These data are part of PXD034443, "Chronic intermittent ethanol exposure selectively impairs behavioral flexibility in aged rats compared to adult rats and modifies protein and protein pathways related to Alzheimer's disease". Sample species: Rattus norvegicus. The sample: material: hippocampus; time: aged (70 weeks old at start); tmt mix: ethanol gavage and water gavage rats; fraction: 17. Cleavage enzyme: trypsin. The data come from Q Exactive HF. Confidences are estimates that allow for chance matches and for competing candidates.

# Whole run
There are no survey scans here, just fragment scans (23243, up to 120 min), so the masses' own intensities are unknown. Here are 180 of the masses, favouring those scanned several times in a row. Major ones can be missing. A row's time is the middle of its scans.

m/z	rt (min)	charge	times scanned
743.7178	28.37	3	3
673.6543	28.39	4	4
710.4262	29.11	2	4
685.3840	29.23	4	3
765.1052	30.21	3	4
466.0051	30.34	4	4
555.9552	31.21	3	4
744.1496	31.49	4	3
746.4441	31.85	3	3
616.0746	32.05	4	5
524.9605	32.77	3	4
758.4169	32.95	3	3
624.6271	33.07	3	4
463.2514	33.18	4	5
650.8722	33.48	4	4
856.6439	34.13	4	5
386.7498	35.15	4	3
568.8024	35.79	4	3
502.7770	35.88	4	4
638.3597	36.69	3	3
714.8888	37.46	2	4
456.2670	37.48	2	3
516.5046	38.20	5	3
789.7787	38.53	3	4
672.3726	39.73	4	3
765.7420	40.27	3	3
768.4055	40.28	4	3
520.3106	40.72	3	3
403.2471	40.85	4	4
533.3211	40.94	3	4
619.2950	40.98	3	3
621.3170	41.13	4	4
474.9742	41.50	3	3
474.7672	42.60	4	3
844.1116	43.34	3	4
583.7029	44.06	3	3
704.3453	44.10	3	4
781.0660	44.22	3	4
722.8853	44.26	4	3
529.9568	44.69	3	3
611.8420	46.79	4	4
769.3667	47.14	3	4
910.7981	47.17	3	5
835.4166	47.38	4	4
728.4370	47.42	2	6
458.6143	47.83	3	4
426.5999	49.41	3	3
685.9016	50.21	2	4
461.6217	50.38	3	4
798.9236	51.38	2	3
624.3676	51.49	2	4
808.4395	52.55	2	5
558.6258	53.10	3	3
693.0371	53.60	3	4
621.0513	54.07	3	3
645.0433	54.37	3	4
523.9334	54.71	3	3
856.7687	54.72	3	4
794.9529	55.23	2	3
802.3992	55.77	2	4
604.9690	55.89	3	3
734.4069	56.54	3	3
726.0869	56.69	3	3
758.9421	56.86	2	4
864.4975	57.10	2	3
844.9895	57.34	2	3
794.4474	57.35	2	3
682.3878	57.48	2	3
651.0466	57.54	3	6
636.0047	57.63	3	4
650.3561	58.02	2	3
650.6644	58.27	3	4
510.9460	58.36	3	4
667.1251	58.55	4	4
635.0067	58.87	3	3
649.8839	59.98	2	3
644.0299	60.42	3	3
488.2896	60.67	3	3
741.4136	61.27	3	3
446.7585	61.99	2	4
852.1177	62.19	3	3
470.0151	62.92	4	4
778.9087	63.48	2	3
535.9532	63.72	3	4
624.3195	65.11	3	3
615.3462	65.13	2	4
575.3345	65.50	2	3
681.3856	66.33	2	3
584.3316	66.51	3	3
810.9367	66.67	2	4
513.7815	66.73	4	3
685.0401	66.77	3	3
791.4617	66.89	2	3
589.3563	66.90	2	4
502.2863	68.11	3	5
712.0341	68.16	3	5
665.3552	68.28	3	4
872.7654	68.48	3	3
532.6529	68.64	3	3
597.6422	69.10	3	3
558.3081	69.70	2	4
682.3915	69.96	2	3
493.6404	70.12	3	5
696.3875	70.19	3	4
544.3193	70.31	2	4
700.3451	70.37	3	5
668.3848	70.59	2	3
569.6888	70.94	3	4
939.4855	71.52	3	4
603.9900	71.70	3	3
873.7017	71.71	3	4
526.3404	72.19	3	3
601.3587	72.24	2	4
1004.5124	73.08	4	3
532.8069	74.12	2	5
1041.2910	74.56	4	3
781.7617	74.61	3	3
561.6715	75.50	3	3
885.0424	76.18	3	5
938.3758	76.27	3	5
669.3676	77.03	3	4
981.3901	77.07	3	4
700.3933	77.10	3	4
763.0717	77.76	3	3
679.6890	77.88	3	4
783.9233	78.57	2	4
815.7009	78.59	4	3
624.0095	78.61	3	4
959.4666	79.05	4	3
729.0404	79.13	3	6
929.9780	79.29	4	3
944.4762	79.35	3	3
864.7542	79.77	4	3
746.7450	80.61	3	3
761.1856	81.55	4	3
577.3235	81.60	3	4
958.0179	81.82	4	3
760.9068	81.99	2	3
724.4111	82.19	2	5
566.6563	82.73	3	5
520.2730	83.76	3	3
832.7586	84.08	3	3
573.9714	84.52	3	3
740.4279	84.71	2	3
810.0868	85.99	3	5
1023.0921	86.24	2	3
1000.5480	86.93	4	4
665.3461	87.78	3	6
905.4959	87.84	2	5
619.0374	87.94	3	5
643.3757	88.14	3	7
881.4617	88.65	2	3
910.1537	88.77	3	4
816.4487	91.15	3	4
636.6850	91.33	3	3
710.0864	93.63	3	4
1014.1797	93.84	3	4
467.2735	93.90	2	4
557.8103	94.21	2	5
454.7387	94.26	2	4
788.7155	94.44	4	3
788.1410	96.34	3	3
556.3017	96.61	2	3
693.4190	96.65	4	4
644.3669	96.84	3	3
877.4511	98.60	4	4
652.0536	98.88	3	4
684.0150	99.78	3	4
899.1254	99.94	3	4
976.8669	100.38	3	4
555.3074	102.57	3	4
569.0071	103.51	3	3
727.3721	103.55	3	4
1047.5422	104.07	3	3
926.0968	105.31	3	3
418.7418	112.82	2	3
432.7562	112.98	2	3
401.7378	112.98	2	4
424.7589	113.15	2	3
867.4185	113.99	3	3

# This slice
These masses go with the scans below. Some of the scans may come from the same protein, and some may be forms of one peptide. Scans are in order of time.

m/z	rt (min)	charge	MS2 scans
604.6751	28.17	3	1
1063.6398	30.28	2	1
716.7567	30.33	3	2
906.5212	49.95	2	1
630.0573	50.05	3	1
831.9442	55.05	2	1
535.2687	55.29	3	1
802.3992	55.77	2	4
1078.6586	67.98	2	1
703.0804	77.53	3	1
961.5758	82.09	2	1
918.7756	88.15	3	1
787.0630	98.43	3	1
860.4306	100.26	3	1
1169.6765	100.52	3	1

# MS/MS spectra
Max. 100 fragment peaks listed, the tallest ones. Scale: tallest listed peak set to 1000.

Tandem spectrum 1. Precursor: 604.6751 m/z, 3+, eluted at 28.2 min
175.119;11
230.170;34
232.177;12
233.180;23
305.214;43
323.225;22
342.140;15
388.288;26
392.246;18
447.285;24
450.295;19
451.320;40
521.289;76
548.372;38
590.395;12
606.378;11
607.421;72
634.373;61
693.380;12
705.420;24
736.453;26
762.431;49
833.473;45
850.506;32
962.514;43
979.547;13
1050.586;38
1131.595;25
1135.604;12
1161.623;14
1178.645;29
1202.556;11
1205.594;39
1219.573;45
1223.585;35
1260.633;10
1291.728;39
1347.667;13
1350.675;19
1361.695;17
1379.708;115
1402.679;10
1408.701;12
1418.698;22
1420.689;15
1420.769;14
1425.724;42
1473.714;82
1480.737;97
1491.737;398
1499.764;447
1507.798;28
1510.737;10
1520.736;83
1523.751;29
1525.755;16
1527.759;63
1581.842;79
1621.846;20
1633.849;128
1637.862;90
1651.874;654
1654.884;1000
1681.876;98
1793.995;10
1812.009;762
Proposed sequence: [+304.2071]-SEIQAEQDRK[+304.2071] - 90%
From: MICOS complex subunit Mic60 (Immt, Q3KR86)
Marked peaks: 1812.009 precursor; 521.289 b2; 607.421 y2; 634.373 b3; 762.431 b4; 833.473 b5; 305.214 cleaved tag; 962.514 b6; 451.320 y1; 1205.594 b8; 1291.728 y8; 1050.586 y6; 850.506 y4; 1178.645 y7; 705.420 y3-NH3; 392.246 b1; 1361.695 b9; 1420.769 y9; 1161.623 y7-NH3; 979.547 y5; 590.395 y2-NH3; 606.378 a3

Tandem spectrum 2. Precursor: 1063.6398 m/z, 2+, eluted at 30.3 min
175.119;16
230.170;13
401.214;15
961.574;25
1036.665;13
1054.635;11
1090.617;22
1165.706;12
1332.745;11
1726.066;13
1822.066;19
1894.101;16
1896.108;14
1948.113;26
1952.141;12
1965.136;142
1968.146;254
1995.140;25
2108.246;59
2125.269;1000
Proposed sequence: [+304.2071]-GK[+304.2071]LEEQK[+304.2071]PER - 90%
From: Translationally-controlled tumor protein (Tpt1, P63029)
Marked peaks: 961.574 y5; 1090.617 y6; 175.119 y1; 401.214 y3; 1726.066 b7; 1036.665 b4; 1165.706 b5; 1332.745 y8; 1054.635 precursor-H2O^2

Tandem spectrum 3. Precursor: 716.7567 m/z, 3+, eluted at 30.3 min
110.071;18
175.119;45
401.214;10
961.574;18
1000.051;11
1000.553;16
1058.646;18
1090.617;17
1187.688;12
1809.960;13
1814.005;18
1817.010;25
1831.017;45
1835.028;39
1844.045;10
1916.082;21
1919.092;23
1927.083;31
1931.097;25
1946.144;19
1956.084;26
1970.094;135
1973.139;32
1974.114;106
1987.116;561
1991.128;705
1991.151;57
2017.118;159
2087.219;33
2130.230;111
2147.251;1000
Proposed sequence: [+304.2071]-GK[+304.2071]LEEQK[+304.2071]PER with a sodium ion in place of a proton (+21.982 Da) (unlocalised) - 40%; else something else - 60%
From: Translationally-controlled tumor protein (Tpt1, P63029), if the peptide is right
Marked peaks: 175.119 y1; 961.574 y5; 1058.646 b4; 1090.617 y6; 1187.688 b5; 401.214 y3

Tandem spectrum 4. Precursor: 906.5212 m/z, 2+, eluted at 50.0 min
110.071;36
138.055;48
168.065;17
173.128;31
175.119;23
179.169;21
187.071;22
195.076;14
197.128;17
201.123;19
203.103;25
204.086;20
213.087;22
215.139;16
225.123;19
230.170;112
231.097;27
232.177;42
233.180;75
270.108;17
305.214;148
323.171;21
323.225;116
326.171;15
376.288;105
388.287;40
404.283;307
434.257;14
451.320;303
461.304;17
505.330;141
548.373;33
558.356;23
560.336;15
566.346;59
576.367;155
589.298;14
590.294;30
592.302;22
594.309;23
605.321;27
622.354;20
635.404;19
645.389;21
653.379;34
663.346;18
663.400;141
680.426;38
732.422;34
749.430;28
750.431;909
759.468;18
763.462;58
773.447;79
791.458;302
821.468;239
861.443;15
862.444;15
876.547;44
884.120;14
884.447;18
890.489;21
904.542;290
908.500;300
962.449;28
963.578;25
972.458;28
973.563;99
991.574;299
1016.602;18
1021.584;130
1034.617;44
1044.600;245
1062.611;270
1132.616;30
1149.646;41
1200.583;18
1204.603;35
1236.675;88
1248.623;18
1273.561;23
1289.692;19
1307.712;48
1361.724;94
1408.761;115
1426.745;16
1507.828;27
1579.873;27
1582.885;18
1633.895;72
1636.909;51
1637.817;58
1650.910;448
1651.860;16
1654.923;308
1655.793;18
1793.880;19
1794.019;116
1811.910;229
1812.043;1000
Proposed sequence: [+304.2071]-VTASQLSAPSDK[+304.2071] - 99%
From: Serine/threonine-protein kinase MRCK alpha (Cdc42bpa, O54874)
Marked peaks: 1812.043 precursor; 750.431 y4; 404.283 b1; 451.320 y1; 791.458 b5; 908.500 y6; 991.574 b7; 904.542 b6; 1062.611 b8; 1044.600 b8-H2O; 821.468 y5; 576.367 b3; 305.214 cleaved tag; 505.330 b2; 663.400 b4; 1021.584 y7; 1408.761 y11; 376.288 a1; 973.563 b7-H2O; 1361.724 b11; 1236.675 y9; 773.447 b5-H2O; 566.346 y2; 763.462 a5; 1307.712 y10; 1034.617 a8; 876.547 a6; 1149.646 y8; 653.379 y3; 732.422 y4-H2O; 548.373 a3; 173.128 LS-CO internal; 1132.616 y8-NH3; 963.578 a7; 558.356 b3-H2O; 890.489 y6-H2O; 645.389 b4-H2O; 635.404 a4; 201.123 LS internal; 1289.692 y10-H2O

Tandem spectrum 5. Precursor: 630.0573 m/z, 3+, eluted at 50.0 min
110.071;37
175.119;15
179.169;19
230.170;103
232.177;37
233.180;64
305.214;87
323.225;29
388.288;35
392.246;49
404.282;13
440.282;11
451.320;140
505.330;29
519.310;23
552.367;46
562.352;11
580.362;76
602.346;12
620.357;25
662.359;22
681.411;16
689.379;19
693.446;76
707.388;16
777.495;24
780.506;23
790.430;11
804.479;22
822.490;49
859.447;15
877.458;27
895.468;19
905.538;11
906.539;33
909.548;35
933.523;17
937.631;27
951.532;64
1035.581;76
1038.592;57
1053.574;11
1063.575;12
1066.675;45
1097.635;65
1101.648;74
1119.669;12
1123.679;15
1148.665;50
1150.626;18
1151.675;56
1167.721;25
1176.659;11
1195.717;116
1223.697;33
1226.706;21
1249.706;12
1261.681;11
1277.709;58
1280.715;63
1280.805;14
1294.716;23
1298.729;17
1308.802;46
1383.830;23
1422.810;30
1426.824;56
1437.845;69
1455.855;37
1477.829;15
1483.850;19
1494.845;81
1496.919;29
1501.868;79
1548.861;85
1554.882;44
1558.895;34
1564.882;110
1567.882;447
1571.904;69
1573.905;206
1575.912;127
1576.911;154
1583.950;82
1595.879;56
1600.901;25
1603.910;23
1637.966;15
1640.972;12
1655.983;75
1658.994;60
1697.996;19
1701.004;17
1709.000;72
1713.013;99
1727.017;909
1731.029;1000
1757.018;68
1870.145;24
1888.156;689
Proposed sequence: [+304.2071]-SLK[+304.2071]EEIEK[+304.2071] - 90%
From: Serine/threonine-protein kinase MRCK alpha (Cdc42bpa, O54874)
Marked peaks: 1888.156 precursor; 451.320 y1; 1195.717 b5; 305.214 cleaved tag; 580.362 y2; 693.446 y3; 1437.845 b7; 951.532 y5; 392.246 b1; 822.490 y4; 1308.802 b6; 1066.675 b4; 505.330 b2; 1496.919 y7; 937.631 b3; 1167.721 a5; 1383.830 y6; 804.479 y4-H2O; 933.523 y5-H2O; 1280.805 a6; 562.352 y2-H2O

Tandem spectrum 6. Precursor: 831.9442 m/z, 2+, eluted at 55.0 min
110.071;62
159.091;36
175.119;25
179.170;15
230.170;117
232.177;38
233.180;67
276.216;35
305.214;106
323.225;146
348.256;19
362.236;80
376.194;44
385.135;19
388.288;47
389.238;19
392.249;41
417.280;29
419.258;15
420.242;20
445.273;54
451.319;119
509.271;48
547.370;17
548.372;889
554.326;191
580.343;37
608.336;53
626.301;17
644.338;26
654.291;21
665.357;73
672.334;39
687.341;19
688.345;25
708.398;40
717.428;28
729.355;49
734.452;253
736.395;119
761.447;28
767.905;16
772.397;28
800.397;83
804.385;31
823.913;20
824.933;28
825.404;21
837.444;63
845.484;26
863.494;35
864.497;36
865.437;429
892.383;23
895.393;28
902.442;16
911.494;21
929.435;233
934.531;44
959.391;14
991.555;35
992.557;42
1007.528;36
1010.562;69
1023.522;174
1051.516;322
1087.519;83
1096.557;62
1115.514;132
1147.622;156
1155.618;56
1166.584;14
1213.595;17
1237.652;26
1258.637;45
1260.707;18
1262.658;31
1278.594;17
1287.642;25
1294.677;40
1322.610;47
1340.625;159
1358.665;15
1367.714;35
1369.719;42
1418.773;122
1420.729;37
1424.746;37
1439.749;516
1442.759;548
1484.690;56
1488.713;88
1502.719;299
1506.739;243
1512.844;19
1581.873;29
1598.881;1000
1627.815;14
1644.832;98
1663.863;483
Proposed sequence: [+304.2071]-GM[+15.9949]YGAEWPK[+304.2071] - 99%
From: Glycolipid transfer protein (GLTP, B0BNM9)
Marked peaks: 548.372 y2; 865.437 b6-CH4SO; 1051.516 b7-CH4SO; 734.452 y3; 929.435 b6; 1115.514 b7; 736.395 b5-CH4SO; 451.319 y1; 305.214 cleaved tag; 800.397 b5; 1087.519 a7; 362.236 b1; 665.357 b4-CH4SO; 445.273 b2-CH4SO; 608.336 b3-CH4SO; 729.355 b4; 509.271 b2; 934.531 y5; 992.557 y6 13C; 672.334 b3; 864.497 y4 13C; 159.091 imm W; 991.555 y6; 863.494 y4; 772.397 a5; 717.428 y3-NH3; 644.338 a3; 845.484 y4-H2O; 1237.652 y8-CH4SO

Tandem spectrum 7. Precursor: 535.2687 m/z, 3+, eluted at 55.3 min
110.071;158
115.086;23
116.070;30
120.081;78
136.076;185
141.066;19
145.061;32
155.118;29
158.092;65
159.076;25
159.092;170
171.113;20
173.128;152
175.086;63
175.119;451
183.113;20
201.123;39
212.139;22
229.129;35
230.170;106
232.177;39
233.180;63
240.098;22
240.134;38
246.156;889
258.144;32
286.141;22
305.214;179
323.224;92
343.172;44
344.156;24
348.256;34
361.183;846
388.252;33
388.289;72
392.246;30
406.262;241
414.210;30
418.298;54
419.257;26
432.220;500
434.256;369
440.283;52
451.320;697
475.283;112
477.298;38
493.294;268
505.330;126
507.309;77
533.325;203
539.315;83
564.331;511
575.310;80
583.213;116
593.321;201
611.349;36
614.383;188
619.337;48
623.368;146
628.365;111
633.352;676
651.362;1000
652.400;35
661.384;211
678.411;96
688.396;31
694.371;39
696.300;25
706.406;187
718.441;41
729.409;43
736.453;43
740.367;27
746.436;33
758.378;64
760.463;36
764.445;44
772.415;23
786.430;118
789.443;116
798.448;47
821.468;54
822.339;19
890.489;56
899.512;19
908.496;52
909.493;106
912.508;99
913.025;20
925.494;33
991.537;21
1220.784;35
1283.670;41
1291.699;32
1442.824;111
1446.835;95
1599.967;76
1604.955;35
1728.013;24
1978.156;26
Proposed sequence: [+304.2071]-TSASIGSLC[+47.9847]ADAR - 90%
From: Myelin proteolipid protein (Plp1, P60203)
Marked peaks: 651.362 b4; 246.156 y2; 361.183 y3; 633.352 b4-H2O; 564.331 b3; 432.220 y4; 175.119 y1; 493.294 b2; 406.262 b1; 305.214 cleaved tag; 173.128 SI-CO internal; 623.368 a4; 583.213 y5; 475.283 b2-H2O; 158.092 y1-NH3; 890.489 b7-H2O; 821.468 b6; 908.496 b7; 764.445 b5; 343.172 y3-H2O; 736.453 a5; 201.123 SI internal; 240.134 SIG-H2O internal; 229.129 y2-NH3; 746.436 b5-H2O; 258.144 SIG internal; 145.061 GS internal; 414.210 y4-H2O; 159.076 SA internal; 696.300 y6; 344.156 y3-NH3; 171.113 IG internal; 183.113 SI-H2O internal; 141.066 SA-H2O internal; 822.339 y8-H2O

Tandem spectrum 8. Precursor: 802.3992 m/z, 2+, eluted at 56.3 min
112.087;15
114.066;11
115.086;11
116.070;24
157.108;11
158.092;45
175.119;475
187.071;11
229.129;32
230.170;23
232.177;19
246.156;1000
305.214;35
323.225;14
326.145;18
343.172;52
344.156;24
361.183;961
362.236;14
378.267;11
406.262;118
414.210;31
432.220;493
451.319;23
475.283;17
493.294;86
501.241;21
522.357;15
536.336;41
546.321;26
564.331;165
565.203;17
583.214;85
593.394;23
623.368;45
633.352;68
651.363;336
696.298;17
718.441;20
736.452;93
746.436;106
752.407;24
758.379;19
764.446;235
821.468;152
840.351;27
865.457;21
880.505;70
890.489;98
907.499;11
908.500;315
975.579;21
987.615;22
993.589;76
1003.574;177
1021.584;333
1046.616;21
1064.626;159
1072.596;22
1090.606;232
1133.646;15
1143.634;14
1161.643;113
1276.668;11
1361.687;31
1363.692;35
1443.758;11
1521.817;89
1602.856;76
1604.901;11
The same neutral mass as scan 7, in a different charge state. The peaks in common include that scan's b6, b7, y1, y2, y3, y4, y5 and y6.
Proposed sequence: [+304.2071]-TSASIGSLC[+47.9847]ADAR - 90%
From: Myelin proteolipid protein (Plp1, P60203)
Marked peaks: 246.156 y2; 361.183 y3; 432.220 y4; 175.119 y1; 651.363 b4; 1021.584 b8; 908.500 b7; 764.446 b5; 1003.574 b8-H2O; 564.331 b3; 821.468 b6; 406.262 b1; 746.436 b5-H2O; 890.489 b7-H2O; 736.452 a5; 493.294 b2; 583.214 y5; 993.589 a8; 880.505 a7; 633.352 b4-H2O; 343.172 y3-H2O; 158.092 y1-NH3; 623.368 a4; 536.336 a3; 305.214 cleaved tag; 229.129 y2-NH3; 414.210 y4-H2O; 840.351 y8; 546.321 b3-H2O; 344.156 y3-NH3; 696.298 y6; 475.283 b2-H2O; 565.203 y5-H2O; 112.087 imm R-NH3; 187.071 AD internal; 378.267 a1; 157.108 y1-H2O

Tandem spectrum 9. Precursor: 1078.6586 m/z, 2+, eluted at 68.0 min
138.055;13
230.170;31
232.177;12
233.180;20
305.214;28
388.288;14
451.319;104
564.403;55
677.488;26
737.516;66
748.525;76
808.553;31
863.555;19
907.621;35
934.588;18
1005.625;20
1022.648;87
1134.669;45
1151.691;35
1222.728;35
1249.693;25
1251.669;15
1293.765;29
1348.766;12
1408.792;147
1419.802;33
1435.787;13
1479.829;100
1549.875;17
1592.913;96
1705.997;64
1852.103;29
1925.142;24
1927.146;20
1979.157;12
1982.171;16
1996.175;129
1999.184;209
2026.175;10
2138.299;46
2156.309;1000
Proposed sequence: [+304.2071]-K[+304.2071]AVDEAADALLK[+304.2071] - 99%
From: MICOS complex subunit Mic60 (Immt, Q3KR86)
Marked peaks: 2156.309 precursor; 1408.792 b8; 451.319 y1; 1479.829 b9; 1592.913 b10; 1022.648 b4; 748.525 y4; 737.516 b1; 1705.997 b11; 564.403 y2; 1134.669 y8; 1222.728 b6; 1151.691 b5; 907.621 b3; 1419.802 y11; 808.553 b2; 1293.765 b7; 305.214 cleaved tag; 677.488 y3; 1249.693 y9; 1005.625 y7; 863.555 y5; 934.588 y6; 1348.766 y10

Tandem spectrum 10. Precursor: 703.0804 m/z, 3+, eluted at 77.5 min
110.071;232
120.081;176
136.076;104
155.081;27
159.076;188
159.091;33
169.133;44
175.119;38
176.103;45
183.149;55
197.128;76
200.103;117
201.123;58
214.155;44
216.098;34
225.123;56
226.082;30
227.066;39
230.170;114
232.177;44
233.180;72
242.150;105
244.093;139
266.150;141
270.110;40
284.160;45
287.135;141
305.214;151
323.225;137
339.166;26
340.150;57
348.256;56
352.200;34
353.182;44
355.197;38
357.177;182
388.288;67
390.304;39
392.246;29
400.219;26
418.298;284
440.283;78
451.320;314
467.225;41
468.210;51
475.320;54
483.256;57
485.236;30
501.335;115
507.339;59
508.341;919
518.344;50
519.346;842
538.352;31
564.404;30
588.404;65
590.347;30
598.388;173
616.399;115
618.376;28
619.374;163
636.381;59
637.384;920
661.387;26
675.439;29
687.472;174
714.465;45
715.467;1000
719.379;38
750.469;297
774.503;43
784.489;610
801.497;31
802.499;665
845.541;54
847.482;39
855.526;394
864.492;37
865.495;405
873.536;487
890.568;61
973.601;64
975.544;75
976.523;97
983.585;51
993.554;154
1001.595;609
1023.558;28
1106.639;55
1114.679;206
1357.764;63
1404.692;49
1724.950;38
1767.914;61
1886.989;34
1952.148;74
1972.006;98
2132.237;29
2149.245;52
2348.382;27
Proposed sequence: [+304.2071]-LTPVSAQLQDIEGK[+304.2071] - 99%
From: Cytochrome P450 20A1 (Cyp20a1, Q6P7D4)
Marked peaks: 715.467 b4; 637.384 y3; 508.341 y2; 519.346 b2; 802.499 b5; 784.489 b5-H2O; 1001.595 b7; 873.536 b6; 865.495 y5; 855.526 b6-H2O; 451.320 y1; 750.469 y4; 418.298 b1; 1114.679 b8; 159.076 SA internal; 357.177 LQD internal; 687.472 a4; 598.388 b3-H2O; 619.374 y3-H2O; 993.554 y6; 305.214 cleaved tag; 287.135 SAQ internal; 266.150 PVS-H2O internal; 244.093 QD internal; 200.103 AQ internal; 616.399 b3; 501.335 b2-H2O; 242.150 QL internal; 976.523 y6-NH3; 197.128 PV internal; 975.544 y6-H2O; 588.404 a3; 973.601 a7; 1357.764 b10; 483.256 PVSAQ internal; 1106.639 y7; 845.541 a6; 983.585 b7-H2O; 284.160 PVS internal; 169.133 PV-CO internal; 214.155 QL-CO internal; 774.503 a5; 847.482 y5-H2O; 390.304 a1; 355.197 PVSA internal; 216.098 QD-CO internal; 485.236 QLQD internal; 400.219 SAQL internal

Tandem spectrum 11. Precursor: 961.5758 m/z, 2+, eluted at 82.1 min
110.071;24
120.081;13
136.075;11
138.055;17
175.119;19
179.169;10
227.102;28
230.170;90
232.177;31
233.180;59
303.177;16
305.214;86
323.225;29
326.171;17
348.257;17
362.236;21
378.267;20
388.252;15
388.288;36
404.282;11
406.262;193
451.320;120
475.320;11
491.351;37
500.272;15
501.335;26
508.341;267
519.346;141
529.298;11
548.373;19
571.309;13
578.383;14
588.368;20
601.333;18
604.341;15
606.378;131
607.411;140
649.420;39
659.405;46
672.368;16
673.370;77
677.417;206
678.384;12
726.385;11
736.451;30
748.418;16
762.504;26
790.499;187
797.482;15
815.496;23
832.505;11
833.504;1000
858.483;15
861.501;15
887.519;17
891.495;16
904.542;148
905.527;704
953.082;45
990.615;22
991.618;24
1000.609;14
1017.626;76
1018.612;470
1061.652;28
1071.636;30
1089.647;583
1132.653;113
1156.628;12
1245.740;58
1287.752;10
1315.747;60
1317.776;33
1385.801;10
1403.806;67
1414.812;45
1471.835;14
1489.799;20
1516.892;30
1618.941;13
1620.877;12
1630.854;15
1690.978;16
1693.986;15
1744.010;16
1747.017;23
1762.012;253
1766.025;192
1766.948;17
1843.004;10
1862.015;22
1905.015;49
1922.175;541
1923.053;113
Proposed sequence: [+304.2071]-TISALDLAPEVGK[+304.2071] - 99%
From: WD repeat domain 54 (Wdr54, D3ZX63)
Marked peaks: 833.504 y5; 905.527 b6; 1089.647 b8; 1018.612 b7; 508.341 y2; 677.417 b4; 406.262 b1; 790.499 b5; 904.542 y6; 519.346 b2; 607.411 y3; 606.378 b3; 451.320 y1; 1132.653 y8; 305.214 cleaved tag; 1017.626 y7; 1403.806 y11; 1315.747 b10; 1245.740 y9; 659.405 b4-H2O; 1414.812 b11; 649.420 a4; 491.351 a2; 1516.892 y12; 736.451 y4; 1071.636 b8-H2O; 227.102 PE internal; 1061.652 a8; 501.335 b2-H2O; 762.504 a5; 991.618 a7 13C; 815.496 y5-H2O; 990.615 a7; 378.267 a1; 588.368 b3-H2O; 887.519 b6-H2O; 326.171 PEV internal; 1471.835 b12; 578.383 a3; 1000.609 b7-H2O; 1385.801 y11-H2O; 1287.752 a10

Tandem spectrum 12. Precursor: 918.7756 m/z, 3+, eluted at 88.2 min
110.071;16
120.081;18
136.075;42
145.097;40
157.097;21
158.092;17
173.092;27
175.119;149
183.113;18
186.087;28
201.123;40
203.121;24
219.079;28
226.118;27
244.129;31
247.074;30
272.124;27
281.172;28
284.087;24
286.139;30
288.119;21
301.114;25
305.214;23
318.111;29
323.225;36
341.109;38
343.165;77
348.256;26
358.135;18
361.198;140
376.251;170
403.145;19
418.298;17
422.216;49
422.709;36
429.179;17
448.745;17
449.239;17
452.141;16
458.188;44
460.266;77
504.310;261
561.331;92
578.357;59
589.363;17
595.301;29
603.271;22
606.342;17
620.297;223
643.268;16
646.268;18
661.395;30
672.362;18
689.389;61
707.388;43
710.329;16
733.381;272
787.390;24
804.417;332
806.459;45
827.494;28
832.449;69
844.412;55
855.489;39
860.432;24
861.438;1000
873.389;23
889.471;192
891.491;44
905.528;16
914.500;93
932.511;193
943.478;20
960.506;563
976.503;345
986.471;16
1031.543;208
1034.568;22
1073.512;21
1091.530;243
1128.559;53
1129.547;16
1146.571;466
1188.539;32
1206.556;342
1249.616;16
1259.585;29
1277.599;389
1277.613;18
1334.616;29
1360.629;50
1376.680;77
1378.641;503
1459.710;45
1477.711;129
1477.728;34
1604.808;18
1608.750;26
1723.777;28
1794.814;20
Proposed sequence: [+304.2071]-AQGQDGVADMVTADDSGVLC[+57.0215]VWR - 99%
From: WD repeat domain 54 (Wdr54, D3ZX63)
Marked peaks: 861.438 b6; 960.506 b7; 1378.641 y12; 1146.571 b9; 1277.599 y11; 976.503 y8; 1206.556 y10; 804.417 b5; 733.381 y5; 504.310 b2; 1091.530 y9; 620.297 y4; 1031.543 b8; 932.511 a7; 889.471 y7; 376.251 b1; 175.119 y1; 361.198 y2; 1477.711 y13; 561.331 b3; 460.266 y3; 1376.680 b11; 832.449 y6; 689.389 b4; 844.412 b6-NH3; 1128.559 b9-H2O; 1360.629 y12-H2O; 1459.710 b12-H2O; 145.097 TA-CO internal; 201.123 VT internal; 1477.728 b12; 1188.539 y10-H2O; 244.129 SGV internal; 286.139 VAD internal; 247.074 DM internal; 661.395 a4; 318.111 ADM internal; 219.079 DM-CO internal; 1723.777 y15; 186.087 QG internal; 226.118 SGV-H2O internal; 272.124 DGV internal; 173.092 TA internal; 348.256 a1; 1608.750 y14; 301.114 GQD internal; 787.390 b5-NH3; 305.214 cleaved tag; 603.271 y4-NH3; 1073.512 y9-H2O; 157.097 GV internal; 288.119 TAD internal; 1794.814 y16; 943.478 b7-NH3; 403.145 TADD internal; 358.135 GQDG internal; 1277.613 b10; 672.362 b4-NH3; 183.113 VT-H2O internal; 158.092 y1-NH3; 1249.616 a10; 1129.547 b9-NH3

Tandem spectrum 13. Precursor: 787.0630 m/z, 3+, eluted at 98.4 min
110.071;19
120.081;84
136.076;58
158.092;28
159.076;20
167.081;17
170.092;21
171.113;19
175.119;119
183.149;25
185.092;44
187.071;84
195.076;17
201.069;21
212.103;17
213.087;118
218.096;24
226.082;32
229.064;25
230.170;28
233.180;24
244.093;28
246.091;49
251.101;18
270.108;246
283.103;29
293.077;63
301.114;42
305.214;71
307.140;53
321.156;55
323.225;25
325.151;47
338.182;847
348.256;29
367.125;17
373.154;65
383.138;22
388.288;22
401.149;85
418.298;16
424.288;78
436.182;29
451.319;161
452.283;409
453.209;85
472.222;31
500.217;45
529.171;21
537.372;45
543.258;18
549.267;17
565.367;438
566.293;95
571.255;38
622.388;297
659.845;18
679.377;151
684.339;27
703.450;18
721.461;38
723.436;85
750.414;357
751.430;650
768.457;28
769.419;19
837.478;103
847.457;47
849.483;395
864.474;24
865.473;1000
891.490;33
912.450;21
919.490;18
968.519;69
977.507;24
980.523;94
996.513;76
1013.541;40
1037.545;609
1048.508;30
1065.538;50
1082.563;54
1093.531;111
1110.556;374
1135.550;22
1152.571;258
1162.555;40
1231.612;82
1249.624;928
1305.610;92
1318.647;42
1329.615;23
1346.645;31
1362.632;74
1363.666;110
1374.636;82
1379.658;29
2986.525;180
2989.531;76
Proposed sequence: [+304.2071]-FIGENMNPDGMVALLDYR - 99%
From: Translationally-controlled tumor protein (Tpt1, P63029)
Marked peaks: 865.473 b5; 1249.624 y11; 338.182 y2; 751.430 b4; 1037.545 y9; 565.367 b2; 452.283 b1; 849.483 y7; 1110.556 b7; 750.414 y6; 622.388 b3; 1152.571 y10; 270.108 PDG internal; 679.377 y5; 175.119 y1; 213.087 PD internal; 1093.531 b7-NH3; 1363.666 y12; 837.478 a5; 566.293 y4; 980.523 y8; 1305.610 b9-NH3; 401.149 PDGM internal; 723.436 a4; 453.209 y3; 120.081 imm F; 187.071 GE internal; 1231.612 y11-H2O; 424.288 a1; 996.513 b6; 1362.632 b10-NH3; 305.214 cleaved tag; 968.519 a6; 136.076 imm Y; 321.156 y2-NH3; 1082.563 a7; 246.091 NM internal; 847.457 b5-H2O; 500.217 PDGMV internal; 537.372 a2; 185.092 PD-CO internal; 301.114 GEN internal; 571.255 PDGMVA internal; 226.082 EN-H2O internal; 1346.645 y12-NH3; 283.103 GEN-H2O internal; 436.182 y3-NH3; 1379.658 b10; 244.093 EN internal; 158.092 y1-NH3; 218.096 NM-CO internal; 1135.550 y10-NH3; 159.076 GE-CO internal; 171.113 IG internal; 549.267 y4-NH3; 212.103 NP internal

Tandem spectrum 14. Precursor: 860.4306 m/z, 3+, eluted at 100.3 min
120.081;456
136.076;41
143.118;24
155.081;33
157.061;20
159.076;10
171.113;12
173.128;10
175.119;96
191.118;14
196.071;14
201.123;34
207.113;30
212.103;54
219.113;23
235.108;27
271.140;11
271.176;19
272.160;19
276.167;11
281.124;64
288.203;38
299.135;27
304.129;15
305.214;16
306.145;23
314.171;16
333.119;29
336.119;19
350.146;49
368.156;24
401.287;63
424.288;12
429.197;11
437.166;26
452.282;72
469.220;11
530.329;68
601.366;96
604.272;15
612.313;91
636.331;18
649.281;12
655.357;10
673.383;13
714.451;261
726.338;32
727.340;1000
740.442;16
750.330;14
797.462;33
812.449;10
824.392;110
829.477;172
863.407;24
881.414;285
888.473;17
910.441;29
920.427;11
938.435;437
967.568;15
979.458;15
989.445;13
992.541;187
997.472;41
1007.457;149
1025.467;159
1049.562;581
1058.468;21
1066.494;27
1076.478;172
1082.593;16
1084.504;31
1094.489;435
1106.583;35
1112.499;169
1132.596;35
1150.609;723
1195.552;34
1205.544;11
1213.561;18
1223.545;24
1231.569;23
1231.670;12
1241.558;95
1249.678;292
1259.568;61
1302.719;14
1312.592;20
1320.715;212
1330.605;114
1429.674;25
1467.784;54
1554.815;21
Proposed sequence: [+304.2071]-FC[+57.0215]DPGGSSFAVTGYDLAEILR - 99%
From: WD repeat domain 54 (Wdr54, D3ZX63)
Marked peaks: 727.340 b3; 1150.609 y10; 1049.562 y9; 120.081 imm F; 938.435 b6; 1094.489 b8-H2O; 1249.678 y11; 881.414 b5; 714.451 y6; 1320.715 y12; 992.541 y8; 829.477 y7; 1112.499 b8; 1025.467 b7; 1007.457 b7-H2O; 1330.605 b10; 824.392 b4; 175.119 y1; 601.366 y5; 1241.558 b9-H2O; 612.313 b2; 452.282 b1; 530.329 y4; 401.287 y3; 1259.568 b9; 1467.784 y13; 212.103 PGG internal; 997.472 a7; 136.076 imm Y; 288.203 y2; 1132.596 y10-H2O; 201.123 VT internal; 155.081 PG internal; 1084.504 a8; 207.113 SF-CO internal; 910.441 a6; 235.108 SF internal; 299.135 PGGS internal; 437.166 TGYD internal; 1429.674 b11; 143.118 AV-CO internal; 863.407 b5-H2O; 1231.569 a9; 219.113 FA internal; 306.145 SFA internal; 1554.815 y14; 1312.592 b10-H2O; 272.160 AVT internal; 271.176 y2-NH3; 336.119 GYD internal; 314.171 LAE internal; 305.214 cleaved tag; 191.118 FA-CO internal; 171.113 AV internal; 1231.670 y11-H2O; 424.288 a1; 920.427 b6-H2O; 429.197 DLAE internal; 812.449 y7-NH3; 173.128 VT-CO internal; 159.076 TG internal
Probably mixed in: [+304.2071]-VGPDSQFSDFLDGLGPAQLVGR [z=3] - 673.383 b4; 740.442 y7; 797.462 y8; 888.473 b6; 967.568 y10; 1082.593 y11

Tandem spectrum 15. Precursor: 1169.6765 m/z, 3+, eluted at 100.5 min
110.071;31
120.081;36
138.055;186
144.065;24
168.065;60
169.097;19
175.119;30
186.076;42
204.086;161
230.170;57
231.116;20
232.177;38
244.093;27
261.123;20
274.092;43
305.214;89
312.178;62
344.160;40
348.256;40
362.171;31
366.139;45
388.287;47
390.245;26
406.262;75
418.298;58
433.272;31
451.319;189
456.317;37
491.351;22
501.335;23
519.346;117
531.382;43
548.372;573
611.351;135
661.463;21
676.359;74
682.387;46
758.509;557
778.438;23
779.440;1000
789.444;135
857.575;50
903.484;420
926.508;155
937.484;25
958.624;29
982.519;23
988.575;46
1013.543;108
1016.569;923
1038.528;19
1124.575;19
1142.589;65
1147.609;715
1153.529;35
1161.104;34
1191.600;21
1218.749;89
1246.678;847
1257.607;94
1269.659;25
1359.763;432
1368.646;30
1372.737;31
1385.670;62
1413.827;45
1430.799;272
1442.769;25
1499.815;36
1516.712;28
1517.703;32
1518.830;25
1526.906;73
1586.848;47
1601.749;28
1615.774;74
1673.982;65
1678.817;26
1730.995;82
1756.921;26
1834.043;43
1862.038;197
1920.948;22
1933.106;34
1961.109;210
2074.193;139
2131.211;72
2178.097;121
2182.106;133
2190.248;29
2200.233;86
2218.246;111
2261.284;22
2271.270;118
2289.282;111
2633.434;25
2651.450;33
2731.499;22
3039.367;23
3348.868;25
Proposed sequence: [+304.2071]-TIPYSDK[+304.2071]LFGMVLGSAPYTVPLPK[+304.2071] - 99%
From: MICOS complex subunit Mic60 (Immt, Q3KR86)
Marked peaks: 548.372 y2; 758.509 y4; 1961.109 b12; 1862.038 b11; 451.319 y1; 2074.193 b13; 2271.270 b16-H2O; 519.346 b2; 2289.282 b16; 2218.246 b15; 305.214 cleaved tag; 1218.749 y8; 2200.233 b15-H2O; 1730.995 b10; 406.262 b1; 1526.906 b8; 2131.211 b14; 1673.982 b9; 857.575 y5; 1413.827 b7; 1834.043 y15; 344.160 PYT-H2O internal; 120.081 imm F; 1933.106 a12; 362.171 PYT internal; 2190.248 a15; 958.624 y6; 2633.434 b19-NH3; 501.335 b2-H2O; 2261.284 a16; 2731.499 b20-H2O; 491.351 a2; 661.463 y3

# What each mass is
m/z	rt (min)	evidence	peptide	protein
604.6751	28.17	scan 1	[+304.2071]-SEIQAEQDRK[+304.2071]	Immt
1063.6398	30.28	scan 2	[+304.2071]-GK[+304.2071]LEEQK[+304.2071]PER	Tpt1
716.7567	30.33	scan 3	[+304.2071]-GK[+304.2071]LEEQK[+304.2071]PER, carrying a sodium ion in place of a proton (+21.982 Da) at an undetermined site (only a guess)	Tpt1, if the peptide is right
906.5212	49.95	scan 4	[+304.2071]-VTASQLSAPSDK[+304.2071]	Cdc42bpa
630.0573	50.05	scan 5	[+304.2071]-SLK[+304.2071]EEIEK[+304.2071]	Cdc42bpa
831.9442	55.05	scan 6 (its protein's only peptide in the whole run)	[+304.2071]-GM[+15.9949]YGAEWPK[+304.2071]	GLTP (rests on one peptide)
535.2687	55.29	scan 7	[+304.2071]-TSASIGSLC[+47.9847]ADAR	Plp1
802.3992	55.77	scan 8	[+304.2071]-TSASIGSLC[+47.9847]ADAR	Plp1
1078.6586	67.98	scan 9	[+304.2071]-K[+304.2071]AVDEAADALLK[+304.2071]	Immt
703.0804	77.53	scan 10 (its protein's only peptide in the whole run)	[+304.2071]-LTPVSAQLQDIEGK[+304.2071]	Cyp20a1 (rests on one peptide)
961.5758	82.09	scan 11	[+304.2071]-TISALDLAPEVGK[+304.2071]	Wdr54
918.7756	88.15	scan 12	[+304.2071]-AQGQDGVADMVTADDSGVLC[+57.0215]VWR	Wdr54
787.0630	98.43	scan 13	[+304.2071]-FIGENMNPDGMVALLDYR	Tpt1
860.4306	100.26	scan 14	[+304.2071]-FC[+57.0215]DPGGSSFAVTGYDLAEILR	Wdr54
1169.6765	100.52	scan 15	[+304.2071]-TIPYSDK[+304.2071]LFGMVLGSAPYTVPLPK[+304.2071]	Immt

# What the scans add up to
- Scans 1, 9 and 15: 3 peptides of MICOS complex subunit Mic60 (Immt, Q3KR86). These scans cover residues 78-101, 238-249 and 410-419 of its 609 residues.
- Scans 2 and 13: 2 peptides of Translationally-controlled tumor protein (Tpt1, P63029). These scans cover residues 101-110 and 135-152 of its 172 residues. Scan 3 may belong here too.
- Scans 4 and 5: 2 peptides of Serine/threonine-protein kinase MRCK alpha (Cdc42bpa, O54874). These scans cover residues 491-498 and 1165-1176 of its 1732 residues.
- Scans 11, 12 and 14: 3 peptides of WD repeat domain 54 (Wdr54, D3ZX63). These scans cover residues 175-197, 254-266 and 310-330 of its 334 residues.